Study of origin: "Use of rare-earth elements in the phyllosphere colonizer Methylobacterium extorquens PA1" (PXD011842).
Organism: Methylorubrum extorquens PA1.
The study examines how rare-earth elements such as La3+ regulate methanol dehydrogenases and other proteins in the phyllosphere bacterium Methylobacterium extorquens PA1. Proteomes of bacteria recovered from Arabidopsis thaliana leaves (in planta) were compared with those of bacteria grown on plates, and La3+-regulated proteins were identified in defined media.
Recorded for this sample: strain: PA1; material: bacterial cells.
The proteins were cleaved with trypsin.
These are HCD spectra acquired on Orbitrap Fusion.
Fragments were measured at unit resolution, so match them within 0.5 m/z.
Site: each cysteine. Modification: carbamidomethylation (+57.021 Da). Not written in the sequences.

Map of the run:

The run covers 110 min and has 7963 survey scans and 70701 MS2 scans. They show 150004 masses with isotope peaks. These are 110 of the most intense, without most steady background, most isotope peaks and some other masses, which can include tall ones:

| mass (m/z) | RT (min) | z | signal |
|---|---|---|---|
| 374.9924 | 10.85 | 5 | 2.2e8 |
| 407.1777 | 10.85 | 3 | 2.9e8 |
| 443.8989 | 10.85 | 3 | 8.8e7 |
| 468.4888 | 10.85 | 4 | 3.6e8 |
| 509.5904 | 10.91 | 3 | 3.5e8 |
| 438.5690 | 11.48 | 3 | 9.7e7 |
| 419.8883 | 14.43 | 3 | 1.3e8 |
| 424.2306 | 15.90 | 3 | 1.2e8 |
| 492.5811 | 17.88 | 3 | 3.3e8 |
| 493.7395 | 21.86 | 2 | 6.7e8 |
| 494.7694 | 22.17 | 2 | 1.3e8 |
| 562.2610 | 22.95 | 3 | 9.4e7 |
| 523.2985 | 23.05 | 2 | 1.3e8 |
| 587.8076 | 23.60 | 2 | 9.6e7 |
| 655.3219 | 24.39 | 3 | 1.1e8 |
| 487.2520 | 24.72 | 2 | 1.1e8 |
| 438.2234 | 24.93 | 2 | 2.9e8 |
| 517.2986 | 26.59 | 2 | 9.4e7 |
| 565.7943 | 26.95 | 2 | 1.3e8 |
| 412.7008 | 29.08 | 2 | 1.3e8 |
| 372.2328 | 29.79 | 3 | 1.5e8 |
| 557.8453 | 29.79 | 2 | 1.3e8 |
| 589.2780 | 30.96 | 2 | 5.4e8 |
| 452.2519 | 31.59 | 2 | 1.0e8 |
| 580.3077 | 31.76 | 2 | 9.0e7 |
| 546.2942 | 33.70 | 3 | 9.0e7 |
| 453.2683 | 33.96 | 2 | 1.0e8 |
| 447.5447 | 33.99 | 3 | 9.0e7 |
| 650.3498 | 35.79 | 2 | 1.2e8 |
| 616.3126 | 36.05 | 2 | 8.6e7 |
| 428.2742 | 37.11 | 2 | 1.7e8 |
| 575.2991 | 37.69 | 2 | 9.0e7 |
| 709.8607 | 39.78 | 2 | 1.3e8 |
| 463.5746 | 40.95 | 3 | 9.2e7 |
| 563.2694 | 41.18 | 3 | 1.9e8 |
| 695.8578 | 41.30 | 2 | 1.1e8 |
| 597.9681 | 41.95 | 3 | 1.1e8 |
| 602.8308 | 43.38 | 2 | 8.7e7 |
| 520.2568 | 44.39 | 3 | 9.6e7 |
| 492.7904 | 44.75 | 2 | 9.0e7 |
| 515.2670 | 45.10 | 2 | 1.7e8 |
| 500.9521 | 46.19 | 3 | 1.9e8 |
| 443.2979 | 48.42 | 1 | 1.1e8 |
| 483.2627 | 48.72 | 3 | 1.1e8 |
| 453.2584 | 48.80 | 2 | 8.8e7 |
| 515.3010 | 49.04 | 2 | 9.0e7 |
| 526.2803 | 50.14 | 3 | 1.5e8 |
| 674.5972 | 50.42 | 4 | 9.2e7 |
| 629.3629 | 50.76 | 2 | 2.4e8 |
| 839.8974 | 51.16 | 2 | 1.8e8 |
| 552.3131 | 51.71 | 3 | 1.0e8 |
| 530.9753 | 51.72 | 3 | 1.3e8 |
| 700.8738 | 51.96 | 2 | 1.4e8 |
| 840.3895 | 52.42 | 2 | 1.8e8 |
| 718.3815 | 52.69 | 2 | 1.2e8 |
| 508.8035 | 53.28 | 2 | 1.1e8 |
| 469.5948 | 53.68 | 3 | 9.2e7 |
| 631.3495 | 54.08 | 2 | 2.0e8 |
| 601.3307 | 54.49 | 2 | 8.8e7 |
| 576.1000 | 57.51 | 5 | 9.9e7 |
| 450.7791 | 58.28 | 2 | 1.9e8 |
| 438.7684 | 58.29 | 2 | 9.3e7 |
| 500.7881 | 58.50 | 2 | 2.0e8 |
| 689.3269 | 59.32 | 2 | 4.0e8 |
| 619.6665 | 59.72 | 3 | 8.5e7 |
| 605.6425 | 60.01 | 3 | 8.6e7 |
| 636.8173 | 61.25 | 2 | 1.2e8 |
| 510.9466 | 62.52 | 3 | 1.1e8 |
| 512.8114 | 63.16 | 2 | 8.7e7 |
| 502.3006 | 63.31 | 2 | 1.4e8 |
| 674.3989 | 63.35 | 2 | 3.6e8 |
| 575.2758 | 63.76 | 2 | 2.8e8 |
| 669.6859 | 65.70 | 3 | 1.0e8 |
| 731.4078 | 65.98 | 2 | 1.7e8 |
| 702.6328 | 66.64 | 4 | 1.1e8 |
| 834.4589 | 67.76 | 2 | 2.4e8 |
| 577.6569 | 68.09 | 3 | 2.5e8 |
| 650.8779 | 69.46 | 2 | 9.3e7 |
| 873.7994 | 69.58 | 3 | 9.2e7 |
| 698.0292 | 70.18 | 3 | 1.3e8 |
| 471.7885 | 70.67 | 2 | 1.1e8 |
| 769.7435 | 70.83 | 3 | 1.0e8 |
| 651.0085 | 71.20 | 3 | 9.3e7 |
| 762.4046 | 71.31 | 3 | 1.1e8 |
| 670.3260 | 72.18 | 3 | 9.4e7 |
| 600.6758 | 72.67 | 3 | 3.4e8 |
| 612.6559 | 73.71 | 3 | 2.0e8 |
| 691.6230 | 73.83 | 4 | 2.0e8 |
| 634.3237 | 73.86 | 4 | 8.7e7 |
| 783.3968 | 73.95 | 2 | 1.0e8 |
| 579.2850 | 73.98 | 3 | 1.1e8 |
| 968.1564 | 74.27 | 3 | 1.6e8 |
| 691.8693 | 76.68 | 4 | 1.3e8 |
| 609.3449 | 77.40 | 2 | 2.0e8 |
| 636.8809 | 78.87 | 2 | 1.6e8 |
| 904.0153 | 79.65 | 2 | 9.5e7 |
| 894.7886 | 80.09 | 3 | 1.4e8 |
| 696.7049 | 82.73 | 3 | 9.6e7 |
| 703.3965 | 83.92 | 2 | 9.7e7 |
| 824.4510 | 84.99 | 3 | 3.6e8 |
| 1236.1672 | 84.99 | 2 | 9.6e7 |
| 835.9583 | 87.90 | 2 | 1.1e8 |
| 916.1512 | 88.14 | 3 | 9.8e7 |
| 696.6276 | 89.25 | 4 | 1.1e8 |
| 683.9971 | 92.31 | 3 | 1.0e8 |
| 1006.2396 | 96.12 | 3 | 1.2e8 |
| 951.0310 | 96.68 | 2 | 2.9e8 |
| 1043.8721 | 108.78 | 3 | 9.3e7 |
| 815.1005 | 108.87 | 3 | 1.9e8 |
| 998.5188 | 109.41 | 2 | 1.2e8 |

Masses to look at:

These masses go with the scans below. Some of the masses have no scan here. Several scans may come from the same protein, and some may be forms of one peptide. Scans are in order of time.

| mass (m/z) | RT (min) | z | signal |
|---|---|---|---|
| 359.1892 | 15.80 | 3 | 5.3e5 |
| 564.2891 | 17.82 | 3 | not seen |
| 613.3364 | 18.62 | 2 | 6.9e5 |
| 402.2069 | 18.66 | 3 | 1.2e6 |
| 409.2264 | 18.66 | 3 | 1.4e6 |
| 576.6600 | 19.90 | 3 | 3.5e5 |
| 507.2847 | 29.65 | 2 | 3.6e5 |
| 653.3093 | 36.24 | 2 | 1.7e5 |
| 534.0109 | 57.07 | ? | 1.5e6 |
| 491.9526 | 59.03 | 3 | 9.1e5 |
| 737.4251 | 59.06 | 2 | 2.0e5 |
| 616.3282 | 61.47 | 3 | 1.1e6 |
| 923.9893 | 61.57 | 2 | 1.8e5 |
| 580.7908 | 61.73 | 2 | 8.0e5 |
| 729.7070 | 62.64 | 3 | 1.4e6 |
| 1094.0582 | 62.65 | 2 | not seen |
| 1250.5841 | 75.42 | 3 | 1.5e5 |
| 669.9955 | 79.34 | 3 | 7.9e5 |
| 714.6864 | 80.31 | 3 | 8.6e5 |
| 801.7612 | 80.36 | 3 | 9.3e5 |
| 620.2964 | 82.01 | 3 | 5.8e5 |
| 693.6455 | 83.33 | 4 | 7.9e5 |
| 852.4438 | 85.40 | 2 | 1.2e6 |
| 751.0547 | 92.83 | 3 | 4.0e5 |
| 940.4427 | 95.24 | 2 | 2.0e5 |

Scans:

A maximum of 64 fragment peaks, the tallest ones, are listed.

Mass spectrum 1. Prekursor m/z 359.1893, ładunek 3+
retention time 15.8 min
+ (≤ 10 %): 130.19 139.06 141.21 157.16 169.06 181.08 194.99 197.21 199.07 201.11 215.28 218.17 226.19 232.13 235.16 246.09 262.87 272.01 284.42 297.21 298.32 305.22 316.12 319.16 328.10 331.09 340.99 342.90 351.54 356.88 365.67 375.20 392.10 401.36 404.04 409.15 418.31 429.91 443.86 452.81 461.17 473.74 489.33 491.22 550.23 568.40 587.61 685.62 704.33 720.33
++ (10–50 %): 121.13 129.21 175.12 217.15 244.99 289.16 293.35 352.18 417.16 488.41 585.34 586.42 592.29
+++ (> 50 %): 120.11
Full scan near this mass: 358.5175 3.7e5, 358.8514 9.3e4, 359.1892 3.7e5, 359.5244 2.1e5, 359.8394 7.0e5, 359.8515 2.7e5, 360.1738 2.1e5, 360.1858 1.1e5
Peptide call: FDEVPAKGGR (0.99)
Peaks accounted for: y1 175.12, y2 232.13, y3 289.16, y4 417.16, y5 488.41, y5++ 244.99, y6 585.34, y6++ 293.35, b3 392.10, b4 491.22, y1-H2O 157.16, imm(F) 120.11, y6 isotope 586.42

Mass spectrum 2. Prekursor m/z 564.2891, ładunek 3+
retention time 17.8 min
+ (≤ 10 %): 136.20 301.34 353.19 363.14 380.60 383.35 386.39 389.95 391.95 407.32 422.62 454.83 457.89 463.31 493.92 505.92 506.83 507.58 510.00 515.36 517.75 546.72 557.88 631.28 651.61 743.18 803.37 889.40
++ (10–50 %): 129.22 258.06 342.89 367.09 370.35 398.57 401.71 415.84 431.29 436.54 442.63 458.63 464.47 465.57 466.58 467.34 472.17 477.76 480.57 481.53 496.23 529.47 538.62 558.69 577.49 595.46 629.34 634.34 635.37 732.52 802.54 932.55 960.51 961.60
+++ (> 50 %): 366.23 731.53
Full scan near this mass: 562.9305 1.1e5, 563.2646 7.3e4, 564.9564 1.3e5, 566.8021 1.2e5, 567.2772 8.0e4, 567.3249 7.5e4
Peptide call: TRKENMEAPGITSTR (0.99)
Peaks accounted for: y3 363.14, y4 464.47, y5 577.49, y6 634.34, y7 731.53, y7++ 366.23, y8 802.54, y8++ 401.71, y9++ 466.58, b3 386.39, b4 515.36, b5 629.34, b7 889.40, b8 960.51, b9++ 529.47, b10++ 557.88, precursor-H2O+++ 558.69, y6 isotope 635.37, y7 isotope 732.52, y8 isotope 803.37

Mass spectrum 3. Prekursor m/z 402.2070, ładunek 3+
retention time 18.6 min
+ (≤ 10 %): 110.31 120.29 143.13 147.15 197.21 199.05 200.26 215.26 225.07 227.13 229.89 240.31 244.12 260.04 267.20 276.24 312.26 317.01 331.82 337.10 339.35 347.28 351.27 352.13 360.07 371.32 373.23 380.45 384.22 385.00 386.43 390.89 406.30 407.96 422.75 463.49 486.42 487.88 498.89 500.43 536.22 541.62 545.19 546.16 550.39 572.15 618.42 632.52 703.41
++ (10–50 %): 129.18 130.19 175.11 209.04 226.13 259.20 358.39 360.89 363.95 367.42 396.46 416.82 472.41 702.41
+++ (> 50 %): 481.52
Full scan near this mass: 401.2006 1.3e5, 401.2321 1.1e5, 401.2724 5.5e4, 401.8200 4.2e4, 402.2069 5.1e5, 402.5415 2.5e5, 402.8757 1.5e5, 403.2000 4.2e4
Peptide call: DKEISDRWR (0.99)
Peaks accounted for: y1 175.11, y3++ 259.20, y5++ 360.07, y6++ 416.82, y7++ 481.52, y8+++ 363.95, b2 244.12, b3 373.23, y5-NH3 702.41, y7-H2O++ 472.41, b2-H2O 226.13, precursor-H2O+++ 396.46, y5-NH3 isotope 703.41

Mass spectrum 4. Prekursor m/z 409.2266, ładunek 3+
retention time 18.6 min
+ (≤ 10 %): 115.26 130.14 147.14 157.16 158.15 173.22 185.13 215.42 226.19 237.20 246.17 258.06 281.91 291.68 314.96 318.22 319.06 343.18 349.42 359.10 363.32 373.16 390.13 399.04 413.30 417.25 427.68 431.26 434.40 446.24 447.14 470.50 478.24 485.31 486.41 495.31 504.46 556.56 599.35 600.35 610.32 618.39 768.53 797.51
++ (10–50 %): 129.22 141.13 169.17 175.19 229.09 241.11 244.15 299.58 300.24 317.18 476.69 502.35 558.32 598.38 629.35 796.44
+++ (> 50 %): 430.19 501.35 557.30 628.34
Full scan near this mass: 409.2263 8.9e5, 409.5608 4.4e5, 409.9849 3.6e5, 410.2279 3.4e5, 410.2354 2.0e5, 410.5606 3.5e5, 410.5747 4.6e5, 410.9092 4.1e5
Peptide call: TRPSDAPAIAAR (0.99)
Peaks accounted for: y1 175.19, y2 246.17, y3 317.18, y4 430.19, y5 501.35, y6 598.38, y6++ 299.58, b2 258.06, b5 557.30, b6 628.34, b7++ 363.32, b8 796.44, y1-H2O 157.16, y1-NH3 158.15, y2-NH3 229.09, y4-NH3 413.30, b2-NH3 241.11, b6-H2O 610.32, b9-H2O++ 446.24, y4 isotope 431.26, y5 isotope 502.35, b5 isotope 558.32, y6 isotope 599.35, b6 isotope 629.35, b8 isotope 797.51

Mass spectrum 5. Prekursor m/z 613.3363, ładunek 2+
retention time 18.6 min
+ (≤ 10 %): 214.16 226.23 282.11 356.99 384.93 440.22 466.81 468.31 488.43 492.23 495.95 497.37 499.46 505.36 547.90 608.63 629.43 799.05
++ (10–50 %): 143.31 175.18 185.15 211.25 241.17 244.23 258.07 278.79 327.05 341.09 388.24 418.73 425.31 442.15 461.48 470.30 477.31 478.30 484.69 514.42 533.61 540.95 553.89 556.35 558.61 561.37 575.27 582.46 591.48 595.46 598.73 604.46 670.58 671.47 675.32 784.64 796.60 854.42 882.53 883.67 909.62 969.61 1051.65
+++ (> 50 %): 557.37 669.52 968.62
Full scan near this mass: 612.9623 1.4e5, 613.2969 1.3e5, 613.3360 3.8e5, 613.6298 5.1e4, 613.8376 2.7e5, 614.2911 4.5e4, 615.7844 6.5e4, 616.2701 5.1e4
Same neutral mass as scan 4, in a different charge state and at about the same time. Recurring here: that scan's b5, b8 and y1.
Peptide call: TRPSDAPAIAAR (0.99)
Peaks accounted for: y1 175.18, y7 669.52, y8 784.64, y10 968.62, y10++ 484.69, b5 557.37, b8 796.60, b9 909.62, b11 1051.65, b2-NH3 241.17, b4-NH3 425.31, precursor-H2O++ 604.46, y7 isotope 670.58, y10 isotope 969.61

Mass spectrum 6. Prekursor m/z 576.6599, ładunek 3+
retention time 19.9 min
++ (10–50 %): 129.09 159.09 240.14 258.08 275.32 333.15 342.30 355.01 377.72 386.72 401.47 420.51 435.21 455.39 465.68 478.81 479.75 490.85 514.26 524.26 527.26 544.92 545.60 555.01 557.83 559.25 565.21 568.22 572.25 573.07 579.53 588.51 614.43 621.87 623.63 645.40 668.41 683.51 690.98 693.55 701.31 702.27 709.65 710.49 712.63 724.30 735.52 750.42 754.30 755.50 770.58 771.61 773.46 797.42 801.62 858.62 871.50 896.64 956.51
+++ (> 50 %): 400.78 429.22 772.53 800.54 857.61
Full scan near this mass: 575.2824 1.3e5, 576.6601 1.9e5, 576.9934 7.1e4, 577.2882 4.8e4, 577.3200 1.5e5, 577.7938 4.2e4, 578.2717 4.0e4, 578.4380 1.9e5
Peptide call: KAQAAGSSAVGPDTVIKK (0.90)
Peaks accounted for: y2 275.32, y5 588.51, y7 800.54, y7++ 400.78, y8 857.61, y9++ 478.81, y11++ 557.83, b7 614.43, b9 772.53, b9++ 386.72, b10 871.50, y1-H2O 129.09, y15++ or b8 701.31, b9 isotope 773.46, y7 isotope 801.62, y8 isotope 858.62

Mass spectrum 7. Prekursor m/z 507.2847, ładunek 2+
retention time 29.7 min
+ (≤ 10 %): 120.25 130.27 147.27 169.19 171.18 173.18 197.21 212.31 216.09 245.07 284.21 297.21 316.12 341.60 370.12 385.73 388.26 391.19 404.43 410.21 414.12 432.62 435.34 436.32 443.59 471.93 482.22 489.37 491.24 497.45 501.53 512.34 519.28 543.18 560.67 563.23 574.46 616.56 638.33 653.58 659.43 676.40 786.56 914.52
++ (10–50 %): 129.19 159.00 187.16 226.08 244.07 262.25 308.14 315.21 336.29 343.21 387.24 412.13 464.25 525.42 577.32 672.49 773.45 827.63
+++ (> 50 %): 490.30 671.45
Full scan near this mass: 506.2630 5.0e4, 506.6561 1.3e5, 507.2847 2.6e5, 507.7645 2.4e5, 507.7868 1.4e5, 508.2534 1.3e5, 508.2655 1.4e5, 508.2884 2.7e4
Peptide call: VSGVPGEQLK (0.99)
Peaks accounted for: y1 147.27, y3 388.26, y5 574.46, y6 671.45, y6++ 336.29, y7++ 385.73, y8 827.63, y9 914.52, b2 187.16, b3 244.07, b4 343.21, b6 497.45, y1-H2O 129.19, b2-H2O 169.19, b3-H2O 226.08, a3 216.09, a4 315.21, y6 isotope 672.49

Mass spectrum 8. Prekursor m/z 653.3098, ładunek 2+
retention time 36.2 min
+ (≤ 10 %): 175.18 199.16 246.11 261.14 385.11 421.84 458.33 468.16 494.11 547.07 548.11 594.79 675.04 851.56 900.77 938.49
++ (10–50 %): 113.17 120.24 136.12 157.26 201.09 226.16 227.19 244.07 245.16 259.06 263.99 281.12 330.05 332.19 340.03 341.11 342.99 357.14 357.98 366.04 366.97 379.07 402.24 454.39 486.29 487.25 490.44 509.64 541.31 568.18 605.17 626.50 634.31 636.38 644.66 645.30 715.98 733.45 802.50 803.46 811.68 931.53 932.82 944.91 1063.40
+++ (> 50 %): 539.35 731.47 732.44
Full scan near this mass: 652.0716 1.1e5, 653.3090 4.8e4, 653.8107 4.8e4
Compared with scan 2, the neutral mass is about 385.24 Da lighter. The peaks in common include that scan's y6, y7 and y8. Shifted by that mass: that scan's b5 to 244.07 (b2 here).
Peptide call: ENMEAPGITSTR (0.99)
Peaks accounted for: y1 175.18, y6 634.31, y7 731.47, y8 802.50, y9 931.53, b2 244.07, b2-H2O 226.16, b3-H2O 357.14, b4-H2O 486.29, precursor-H2O++ 644.66, y7 isotope 732.44

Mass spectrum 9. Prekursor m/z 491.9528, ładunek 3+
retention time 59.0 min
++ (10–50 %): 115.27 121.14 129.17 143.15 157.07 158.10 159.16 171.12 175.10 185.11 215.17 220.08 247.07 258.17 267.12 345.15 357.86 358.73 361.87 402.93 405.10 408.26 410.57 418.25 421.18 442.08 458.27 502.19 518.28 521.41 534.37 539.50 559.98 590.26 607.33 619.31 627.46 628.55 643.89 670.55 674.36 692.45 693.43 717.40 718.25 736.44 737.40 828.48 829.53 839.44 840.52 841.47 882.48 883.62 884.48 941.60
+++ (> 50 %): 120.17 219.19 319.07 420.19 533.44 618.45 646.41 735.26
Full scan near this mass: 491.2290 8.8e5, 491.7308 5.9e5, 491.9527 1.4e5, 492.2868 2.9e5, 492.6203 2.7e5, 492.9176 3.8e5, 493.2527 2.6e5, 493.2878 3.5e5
Peptide call: GVAKDFPIILTSGR (0.99)
Peaks accounted for: y1 175.10, y3 319.07, y4 420.19, y5 533.44, y6 646.41, y9++ 502.19, y10++ 559.98, b2 157.07, b6 618.45, b8 828.48, b9 941.60, y2-NH3 215.17, a2 129.17, imm(F) 120.17, y4 isotope 421.18, y5 isotope 534.37, b6 isotope 619.31, b8 isotope 829.53

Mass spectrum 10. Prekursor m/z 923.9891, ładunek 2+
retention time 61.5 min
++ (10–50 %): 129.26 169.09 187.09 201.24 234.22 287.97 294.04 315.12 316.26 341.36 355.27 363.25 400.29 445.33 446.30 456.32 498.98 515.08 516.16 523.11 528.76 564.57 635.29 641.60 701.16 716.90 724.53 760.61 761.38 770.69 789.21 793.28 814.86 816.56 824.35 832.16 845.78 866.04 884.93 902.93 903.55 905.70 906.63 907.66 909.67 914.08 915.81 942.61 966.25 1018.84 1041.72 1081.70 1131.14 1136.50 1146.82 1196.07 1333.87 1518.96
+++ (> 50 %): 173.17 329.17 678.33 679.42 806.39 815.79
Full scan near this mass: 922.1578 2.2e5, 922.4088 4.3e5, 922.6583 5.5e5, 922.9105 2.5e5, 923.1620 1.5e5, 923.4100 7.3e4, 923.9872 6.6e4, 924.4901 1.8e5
Peptide call: SIQWGEQIVKPAFESK (0.99)
Peaks accounted for: y2 234.22, y3 363.25, y6 678.33, y7 806.39, y8 905.70, y9 1018.84, y10 1146.82, y13 1518.96, y14++ 824.35, b2 201.24, b3 329.17, b4 515.08, b6 701.16, b8 942.61, b9 1041.72, y1-H2O 129.26, a2 173.17, precursor-NH3++ 915.81

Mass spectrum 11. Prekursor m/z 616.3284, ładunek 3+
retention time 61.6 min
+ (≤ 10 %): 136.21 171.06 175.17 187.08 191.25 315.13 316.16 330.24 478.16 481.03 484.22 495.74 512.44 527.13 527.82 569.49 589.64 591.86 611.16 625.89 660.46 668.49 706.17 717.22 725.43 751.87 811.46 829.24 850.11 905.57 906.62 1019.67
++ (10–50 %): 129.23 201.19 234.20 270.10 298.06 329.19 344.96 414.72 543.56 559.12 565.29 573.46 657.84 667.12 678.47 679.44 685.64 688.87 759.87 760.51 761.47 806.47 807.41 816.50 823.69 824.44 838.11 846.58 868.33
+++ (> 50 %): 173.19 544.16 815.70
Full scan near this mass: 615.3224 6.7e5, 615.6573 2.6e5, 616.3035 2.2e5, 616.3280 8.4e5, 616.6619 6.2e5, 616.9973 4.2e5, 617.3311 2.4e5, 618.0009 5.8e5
Same neutral mass as scan 10, at another charge and at about the same time. The peaks in common include scan 10's b2, b3, y2, y6, y7 and y8.
Peptide call: SIQWGEQIVKPAFESK (0.99)
Peaks accounted for: y2 234.20, y6 678.47, y7 806.47, y8 905.57, y12++ 667.12, y13++ 759.87, b2 201.19, b3 329.19, y1-H2O 129.23, b7-H2O 811.46, b9-H2O++ 512.44, a2 173.19

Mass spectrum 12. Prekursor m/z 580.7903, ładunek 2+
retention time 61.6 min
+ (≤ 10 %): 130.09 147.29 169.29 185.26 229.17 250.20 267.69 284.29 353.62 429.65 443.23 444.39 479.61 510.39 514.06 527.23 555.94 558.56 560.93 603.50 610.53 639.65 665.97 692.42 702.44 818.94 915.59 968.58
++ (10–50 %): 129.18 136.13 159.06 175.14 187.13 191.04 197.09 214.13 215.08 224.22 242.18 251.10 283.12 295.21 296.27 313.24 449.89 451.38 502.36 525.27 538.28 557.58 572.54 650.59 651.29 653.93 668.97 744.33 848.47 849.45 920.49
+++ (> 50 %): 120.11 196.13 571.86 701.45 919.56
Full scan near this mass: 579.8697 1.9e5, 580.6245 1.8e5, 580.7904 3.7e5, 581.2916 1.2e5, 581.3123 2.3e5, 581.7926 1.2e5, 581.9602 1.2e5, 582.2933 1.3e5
Peptide call: QIAFYSFER (0.99)
Peaks accounted for: y1 175.14, y3 451.38, y4 538.28, y5 701.45, y6 848.47, y7 919.56, b2 242.18, b3 313.24, b2-H2O 224.22, b3-H2O 295.21, b3-NH3 296.27, b4-NH3 443.23, b6-H2O 692.42, b8-H2O 968.58, a2 214.13, precursor-H2O++ 571.86, imm(F) 120.11, imm(Y) 136.13, y5 isotope 702.44, y6 isotope 849.45, y7 isotope 920.49

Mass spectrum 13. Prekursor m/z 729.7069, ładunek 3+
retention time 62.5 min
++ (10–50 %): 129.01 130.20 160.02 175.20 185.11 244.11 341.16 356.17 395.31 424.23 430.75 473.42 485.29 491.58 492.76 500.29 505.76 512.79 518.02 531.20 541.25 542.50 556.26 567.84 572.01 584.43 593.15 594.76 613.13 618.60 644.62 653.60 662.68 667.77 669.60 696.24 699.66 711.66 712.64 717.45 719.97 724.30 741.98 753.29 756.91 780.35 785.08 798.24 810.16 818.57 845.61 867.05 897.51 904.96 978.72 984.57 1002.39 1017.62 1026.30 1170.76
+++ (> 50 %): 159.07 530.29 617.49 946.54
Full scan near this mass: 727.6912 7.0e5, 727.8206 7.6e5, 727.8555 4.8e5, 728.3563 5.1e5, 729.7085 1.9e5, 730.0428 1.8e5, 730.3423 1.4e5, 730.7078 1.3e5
Peptide call: IGGEKPDTVSWATDLSGGIQR (0.99)
Peaks accounted for: y1 175.20, y4 473.42, y5 530.29, y6 617.49, y8 845.61, y9 946.54, y10 1017.62, b5 485.29, b9 897.51, b10 984.57, b11 1170.76, b8-H2O 780.35, imm(W) 159.07, y5 isotope 531.20, y6 isotope 618.60

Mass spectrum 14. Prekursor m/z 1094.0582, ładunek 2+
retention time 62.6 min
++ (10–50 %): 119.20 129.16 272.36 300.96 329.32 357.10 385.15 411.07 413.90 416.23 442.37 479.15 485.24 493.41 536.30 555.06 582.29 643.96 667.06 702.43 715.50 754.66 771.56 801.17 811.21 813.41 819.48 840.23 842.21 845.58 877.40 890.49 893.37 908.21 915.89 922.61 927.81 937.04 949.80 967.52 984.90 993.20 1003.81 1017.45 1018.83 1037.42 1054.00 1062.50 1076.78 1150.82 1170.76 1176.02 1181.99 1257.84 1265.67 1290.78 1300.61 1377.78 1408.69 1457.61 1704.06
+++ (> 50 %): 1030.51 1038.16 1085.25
Same neutral mass as scan 13, at another charge and at about the same time. Shared peaks include that scan's b5, b11, y8 and y10.
Peptide call: IGGEKPDTVSWATDLSGGIQR (0.99)
Peaks accounted for: y3 416.23, y8 845.58, y10 1017.45, y12 1290.78, y17++ 915.89, y20++ 1037.42, b4 357.10, b5 485.24, b6 582.29, b11 1170.76, b14 1457.61, b10-NH3 967.52, precursor-H2O++ 1085.25

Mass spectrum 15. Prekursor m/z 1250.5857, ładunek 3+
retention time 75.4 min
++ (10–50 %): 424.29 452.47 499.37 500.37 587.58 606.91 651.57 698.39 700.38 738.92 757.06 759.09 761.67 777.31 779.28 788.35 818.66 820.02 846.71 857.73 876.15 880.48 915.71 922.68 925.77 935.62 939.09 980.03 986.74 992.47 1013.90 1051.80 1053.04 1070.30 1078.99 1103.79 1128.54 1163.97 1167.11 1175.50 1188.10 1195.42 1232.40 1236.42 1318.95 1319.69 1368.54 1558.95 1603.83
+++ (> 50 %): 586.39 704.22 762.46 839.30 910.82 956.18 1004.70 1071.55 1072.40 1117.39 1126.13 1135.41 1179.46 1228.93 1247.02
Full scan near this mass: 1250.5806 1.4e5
Peptide call: NVCTHCSVGCTVTAEVVNGVWVGQEPSYASPINR picked at isotope +2 (0.90)
Peaks accounted for: y4 499.37, y5 586.39, y9 1004.70, y12 1318.95, y14 1603.83, b10 1175.50, b13++ 738.92

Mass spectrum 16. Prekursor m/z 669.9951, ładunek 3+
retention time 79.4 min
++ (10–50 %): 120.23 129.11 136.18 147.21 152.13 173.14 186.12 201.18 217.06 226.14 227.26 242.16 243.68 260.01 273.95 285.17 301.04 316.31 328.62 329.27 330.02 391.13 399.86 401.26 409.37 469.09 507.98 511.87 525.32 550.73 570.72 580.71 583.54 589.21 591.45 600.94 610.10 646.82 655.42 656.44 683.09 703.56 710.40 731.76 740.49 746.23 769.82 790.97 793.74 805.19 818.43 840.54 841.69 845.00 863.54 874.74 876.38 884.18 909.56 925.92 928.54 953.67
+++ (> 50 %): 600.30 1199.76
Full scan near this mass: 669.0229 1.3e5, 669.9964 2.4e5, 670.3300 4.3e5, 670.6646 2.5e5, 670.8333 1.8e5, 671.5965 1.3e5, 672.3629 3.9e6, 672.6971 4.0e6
Peptide call: GSDLTDGYPEFTFGVFKK (0.90)
Peaks accounted for: y1 147.21, y10 1199.76, y10++ 600.30, y12++ 710.40, y14++ 818.43, b3 260.01, b6 589.21, b15++ 793.74, y1-H2O 129.11, b3-H2O 242.16, imm(F) 120.23, imm(Y) 136.18

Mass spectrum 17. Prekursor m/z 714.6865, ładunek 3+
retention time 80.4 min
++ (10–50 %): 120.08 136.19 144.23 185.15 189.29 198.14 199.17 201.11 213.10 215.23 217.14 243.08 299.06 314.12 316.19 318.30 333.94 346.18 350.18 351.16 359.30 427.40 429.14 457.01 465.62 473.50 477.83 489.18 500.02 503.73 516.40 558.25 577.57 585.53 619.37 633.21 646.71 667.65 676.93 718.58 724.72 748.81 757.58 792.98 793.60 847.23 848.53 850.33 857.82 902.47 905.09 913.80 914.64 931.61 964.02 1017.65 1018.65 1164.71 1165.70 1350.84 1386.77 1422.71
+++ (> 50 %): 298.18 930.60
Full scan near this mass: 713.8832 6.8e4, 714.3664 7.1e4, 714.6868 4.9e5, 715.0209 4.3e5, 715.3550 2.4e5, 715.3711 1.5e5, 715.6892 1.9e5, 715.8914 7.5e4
Peptide call: DTVLEAYDAFSPDMAGIAKK (0.99)
Peaks accounted for: y3 346.18, y5 516.40, y7 718.58, y9 930.60, y10 1017.65, y11 1164.71, y13 1350.84, y14++ 757.58, y15++ 792.98, y16++ 857.82, b2 217.14, b3 316.19, b5 558.25, y16-H2O++ 848.53, y17-H2O++ 905.09, b2-H2O 199.17, b3-H2O 298.18, imm(F) 120.08, imm(Y) 136.19, y9 isotope 931.61, y10 isotope 1018.65, y11 isotope 1165.70

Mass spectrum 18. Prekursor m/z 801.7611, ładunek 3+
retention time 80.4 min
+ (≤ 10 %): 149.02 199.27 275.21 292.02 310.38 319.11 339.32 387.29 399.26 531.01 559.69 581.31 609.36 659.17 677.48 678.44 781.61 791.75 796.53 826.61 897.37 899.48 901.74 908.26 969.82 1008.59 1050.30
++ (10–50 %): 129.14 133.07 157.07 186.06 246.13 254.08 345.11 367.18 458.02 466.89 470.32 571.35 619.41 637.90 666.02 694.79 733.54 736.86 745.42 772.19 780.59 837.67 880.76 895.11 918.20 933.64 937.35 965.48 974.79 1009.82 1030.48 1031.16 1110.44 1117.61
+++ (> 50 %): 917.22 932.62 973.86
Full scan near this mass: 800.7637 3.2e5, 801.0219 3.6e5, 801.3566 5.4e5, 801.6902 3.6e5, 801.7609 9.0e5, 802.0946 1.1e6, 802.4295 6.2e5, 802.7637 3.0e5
Peptide call: ALCILCLATGNVGKPGTGANIFR (0.99)
Peaks accounted for: y4++ 275.21, y6 677.48, y6++ 339.32, y9 932.62, y9++ 466.89, y10++ 531.01, y11 1117.61, y11++ 559.69, y13++ 666.02, y14++ 694.79, y16++ 780.59, y18++ 917.22, y19++ 973.86, y20++ 1030.48, y21++ 1110.44, b3 345.11, b5 571.35, b7-H2O 826.61, b8-H2O 897.37, a2 or y1-H2O 157.07, y9 isotope 933.64

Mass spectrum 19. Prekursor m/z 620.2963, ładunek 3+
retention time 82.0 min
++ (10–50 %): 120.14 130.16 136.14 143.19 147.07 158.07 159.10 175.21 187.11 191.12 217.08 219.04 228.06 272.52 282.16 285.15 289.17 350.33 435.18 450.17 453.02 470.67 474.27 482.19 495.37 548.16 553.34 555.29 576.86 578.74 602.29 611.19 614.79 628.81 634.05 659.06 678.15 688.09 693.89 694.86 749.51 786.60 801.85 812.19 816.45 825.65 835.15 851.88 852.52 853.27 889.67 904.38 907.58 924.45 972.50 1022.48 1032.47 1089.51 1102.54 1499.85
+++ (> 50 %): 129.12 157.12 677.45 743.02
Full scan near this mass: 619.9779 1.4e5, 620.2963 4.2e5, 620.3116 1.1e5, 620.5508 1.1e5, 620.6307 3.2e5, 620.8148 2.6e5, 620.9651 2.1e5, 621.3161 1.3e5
Peptide call: GVAFMPFHFSGWYQGK (0.99)
Peaks accounted for: y1 147.07, y4 495.37, y7 825.65, y8 972.50, y9++ 555.29, y10++ 628.81, y11++ 677.45, y12++ 743.02, y13++ 816.45, y14++ 851.88, b2 157.12, b3 228.06, y2-NH3 187.11, a2 or y1-H2O 129.12, imm(F) 120.14, imm(Y) 136.14, imm(W) 159.10

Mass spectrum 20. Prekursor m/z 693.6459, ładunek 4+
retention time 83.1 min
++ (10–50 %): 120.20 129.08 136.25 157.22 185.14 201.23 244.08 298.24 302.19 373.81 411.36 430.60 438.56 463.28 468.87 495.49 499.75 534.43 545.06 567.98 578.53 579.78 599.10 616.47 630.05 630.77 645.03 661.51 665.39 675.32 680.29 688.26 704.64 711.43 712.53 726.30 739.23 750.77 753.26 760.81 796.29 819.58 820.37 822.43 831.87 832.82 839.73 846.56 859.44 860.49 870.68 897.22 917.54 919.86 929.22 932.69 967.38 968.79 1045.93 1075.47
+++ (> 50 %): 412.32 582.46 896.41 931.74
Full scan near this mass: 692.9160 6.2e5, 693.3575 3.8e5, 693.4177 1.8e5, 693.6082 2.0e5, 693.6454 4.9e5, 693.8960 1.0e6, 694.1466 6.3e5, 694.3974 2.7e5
Peptide call: LALIGHLAGAPLAAHLAAEAAQEGLPAPK (0.99)
Peaks accounted for: y2 244.08, y4 412.32, y6 582.46, y7 711.43, b2 185.14, b3 298.24, b4 411.36, b9 846.56, b10 917.54, b16++ 760.81, b17++ 796.29, b18++ 831.87, b19++ 896.41, b20++ 931.74, b21++ 967.38, a2 157.22

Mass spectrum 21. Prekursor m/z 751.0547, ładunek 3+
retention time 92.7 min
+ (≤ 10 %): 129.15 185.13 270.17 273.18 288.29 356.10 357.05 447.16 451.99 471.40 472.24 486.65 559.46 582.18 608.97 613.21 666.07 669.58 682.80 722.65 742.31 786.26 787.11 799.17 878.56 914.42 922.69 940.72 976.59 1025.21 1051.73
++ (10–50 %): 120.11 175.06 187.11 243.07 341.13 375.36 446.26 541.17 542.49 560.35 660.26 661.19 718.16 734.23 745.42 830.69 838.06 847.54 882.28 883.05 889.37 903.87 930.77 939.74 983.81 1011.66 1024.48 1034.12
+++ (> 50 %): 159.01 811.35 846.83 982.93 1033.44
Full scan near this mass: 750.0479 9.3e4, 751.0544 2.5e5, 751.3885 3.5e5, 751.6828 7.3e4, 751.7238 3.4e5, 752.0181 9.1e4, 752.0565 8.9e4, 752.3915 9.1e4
Peptide call: SVTSNAAWDRLFNETIASLR (0.99)
Peaks accounted for: y1 175.06, y4 446.26, y5 559.46, y10++ 582.18, y12++ 718.16, y13++ 811.35, y15++ 882.28, y18++ 1033.44, b2 187.11, b6 560.35, b5-NH3 472.24, b7-H2O 613.21, b9-H2O 914.42, y3 or b4 375.36, y13+++ or y5-H2O 541.17, y6 or y11++ 660.26, b15++ or y14++ 846.83, y17++ or b18++ 982.93, precursor-H2O+++ 745.42, imm(F) 120.11, imm(W) 159.01

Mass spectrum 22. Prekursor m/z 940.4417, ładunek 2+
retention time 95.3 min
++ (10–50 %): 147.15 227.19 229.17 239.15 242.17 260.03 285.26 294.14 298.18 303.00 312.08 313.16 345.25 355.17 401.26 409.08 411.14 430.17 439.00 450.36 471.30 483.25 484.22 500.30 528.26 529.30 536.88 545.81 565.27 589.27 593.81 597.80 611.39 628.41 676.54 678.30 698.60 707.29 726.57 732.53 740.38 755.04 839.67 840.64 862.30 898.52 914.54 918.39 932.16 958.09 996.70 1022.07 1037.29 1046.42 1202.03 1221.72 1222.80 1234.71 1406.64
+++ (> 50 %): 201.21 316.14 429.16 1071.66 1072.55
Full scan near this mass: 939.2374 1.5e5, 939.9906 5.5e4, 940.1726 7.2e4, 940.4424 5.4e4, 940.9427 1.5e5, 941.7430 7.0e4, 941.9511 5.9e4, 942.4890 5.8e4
Relative to scan 16, this peptide measures about 128.09 Da lighter. Shared peaks include scan 16's b3, b6 and y1. Shifted by that mass: that scan's y10 to 1071.66 (y9 here).
Peptide call: GSDLTDGYPEFTFGVFK (0.99)
Peaks accounted for: y1 147.15, y2 294.14, y4 450.36, y6 698.60, y9 1071.66, y10 1234.71, y12 1406.64, b3 260.03, b6 589.27, b3-H2O 242.17, b4-H2O 355.17, b7-H2O 628.41, a4 345.25, y9 isotope 1072.55

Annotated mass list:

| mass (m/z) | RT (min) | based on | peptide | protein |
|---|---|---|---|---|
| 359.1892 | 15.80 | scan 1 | FDEVPAKGGR | fdh3A |
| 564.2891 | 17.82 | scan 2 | TRKENMEAPGITSTR | fdh3A |
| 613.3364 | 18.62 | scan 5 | TRPSDAPAIAAR | Alpha/beta hydrolase (A0A2N9AND5) |
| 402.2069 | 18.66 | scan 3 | DKEISDRWR | M3 family oligoendopeptidase (A0AAX3W9E2) |
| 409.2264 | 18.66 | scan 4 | TRPSDAPAIAAR | Alpha/beta hydrolase (A0A2N9AND5) |
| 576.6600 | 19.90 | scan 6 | KAQAAGSSAVGPDTVIKK | fdh3A |
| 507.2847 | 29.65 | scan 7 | VSGVPGEQLK | fdh3A |
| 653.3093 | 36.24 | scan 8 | ENMEAPGITSTR | fdh3A |
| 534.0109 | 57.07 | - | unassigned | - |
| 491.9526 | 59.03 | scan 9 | GVAKDFPIILTSGR | fdh3A |
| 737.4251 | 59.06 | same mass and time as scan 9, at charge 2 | GVAKDFPIILTSGR | fdh3A |
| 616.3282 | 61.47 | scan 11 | SIQWGEQIVKPAFESK | fdh3A |
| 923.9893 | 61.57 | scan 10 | SIQWGEQIVKPAFESK | fdh3A |
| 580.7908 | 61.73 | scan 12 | QIAFYSFER | M3 family oligoendopeptidase (A0AAX3W9E2) |
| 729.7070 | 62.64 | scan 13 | IGGEKPDTVSWATDLSGGIQR | fdh3A |
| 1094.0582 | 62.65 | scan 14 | IGGEKPDTVSWATDLSGGIQR | fdh3A |
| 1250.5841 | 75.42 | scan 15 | NVCTHCSVGCTVTAEVVNGVWVGQEPSYASPINR picked at isotope +2 | fdh3A |
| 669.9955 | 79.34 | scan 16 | GSDLTDGYPEFTFGVFKK | fdh3A |
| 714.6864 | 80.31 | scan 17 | DTVLEAYDAFSPDMAGIAKK | M3 family oligoendopeptidase (A0AAX3W9E2) |
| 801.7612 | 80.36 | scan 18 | ALCILCLATGNVGKPGTGANIFR | fdh3A |
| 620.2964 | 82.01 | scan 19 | GVAFMPFHFSGWYQGK | fdh3A |
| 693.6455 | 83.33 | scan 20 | LALIGHLAGAPLAAHLAAEAAQEGLPAPK | Alpha/beta hydrolase (A0A2N9AND5) |
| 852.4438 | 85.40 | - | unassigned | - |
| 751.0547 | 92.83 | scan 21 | SVTSNAAWDRLFNETIASLR | M3 family oligoendopeptidase (A0AAX3W9E2) |
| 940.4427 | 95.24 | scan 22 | GSDLTDGYPEFTFGVFK | fdh3A |

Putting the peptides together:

- Scans 1, 2, 6, 7, 8, 9, 10, 11, 13, 14, 15, 16, 18, 19 and 22: 13 peptides of Formate dehydrogenase alpha subunit (Tat pathway signal) (fdh3A, A0A1P8QL43, Methylorubrum extorquens). These scans cover residues 56-107, 332-341, 373-395, 442-451, 455-469, 557-572, 713-730, 748-768, 838-851 and 919-934 of its 980 residues.
- Scans 3, 12, 17 and 21: 4 peptides of M3 family oligoendopeptidase (KEC54_15475, A0AAX3W9E2, Methylorubrum extorquens). These scans cover residues 194-213, 266-274, 349-368 and 485-493 of its 625 residues.
- Scans 4, 5 and 20: 2 peptides of Alpha/beta hydrolase (TK0001_2256, A0A2N9AND5, Methylorubrum extorquens). These scans cover residues 118-129 and 151-179 of its 380 residues.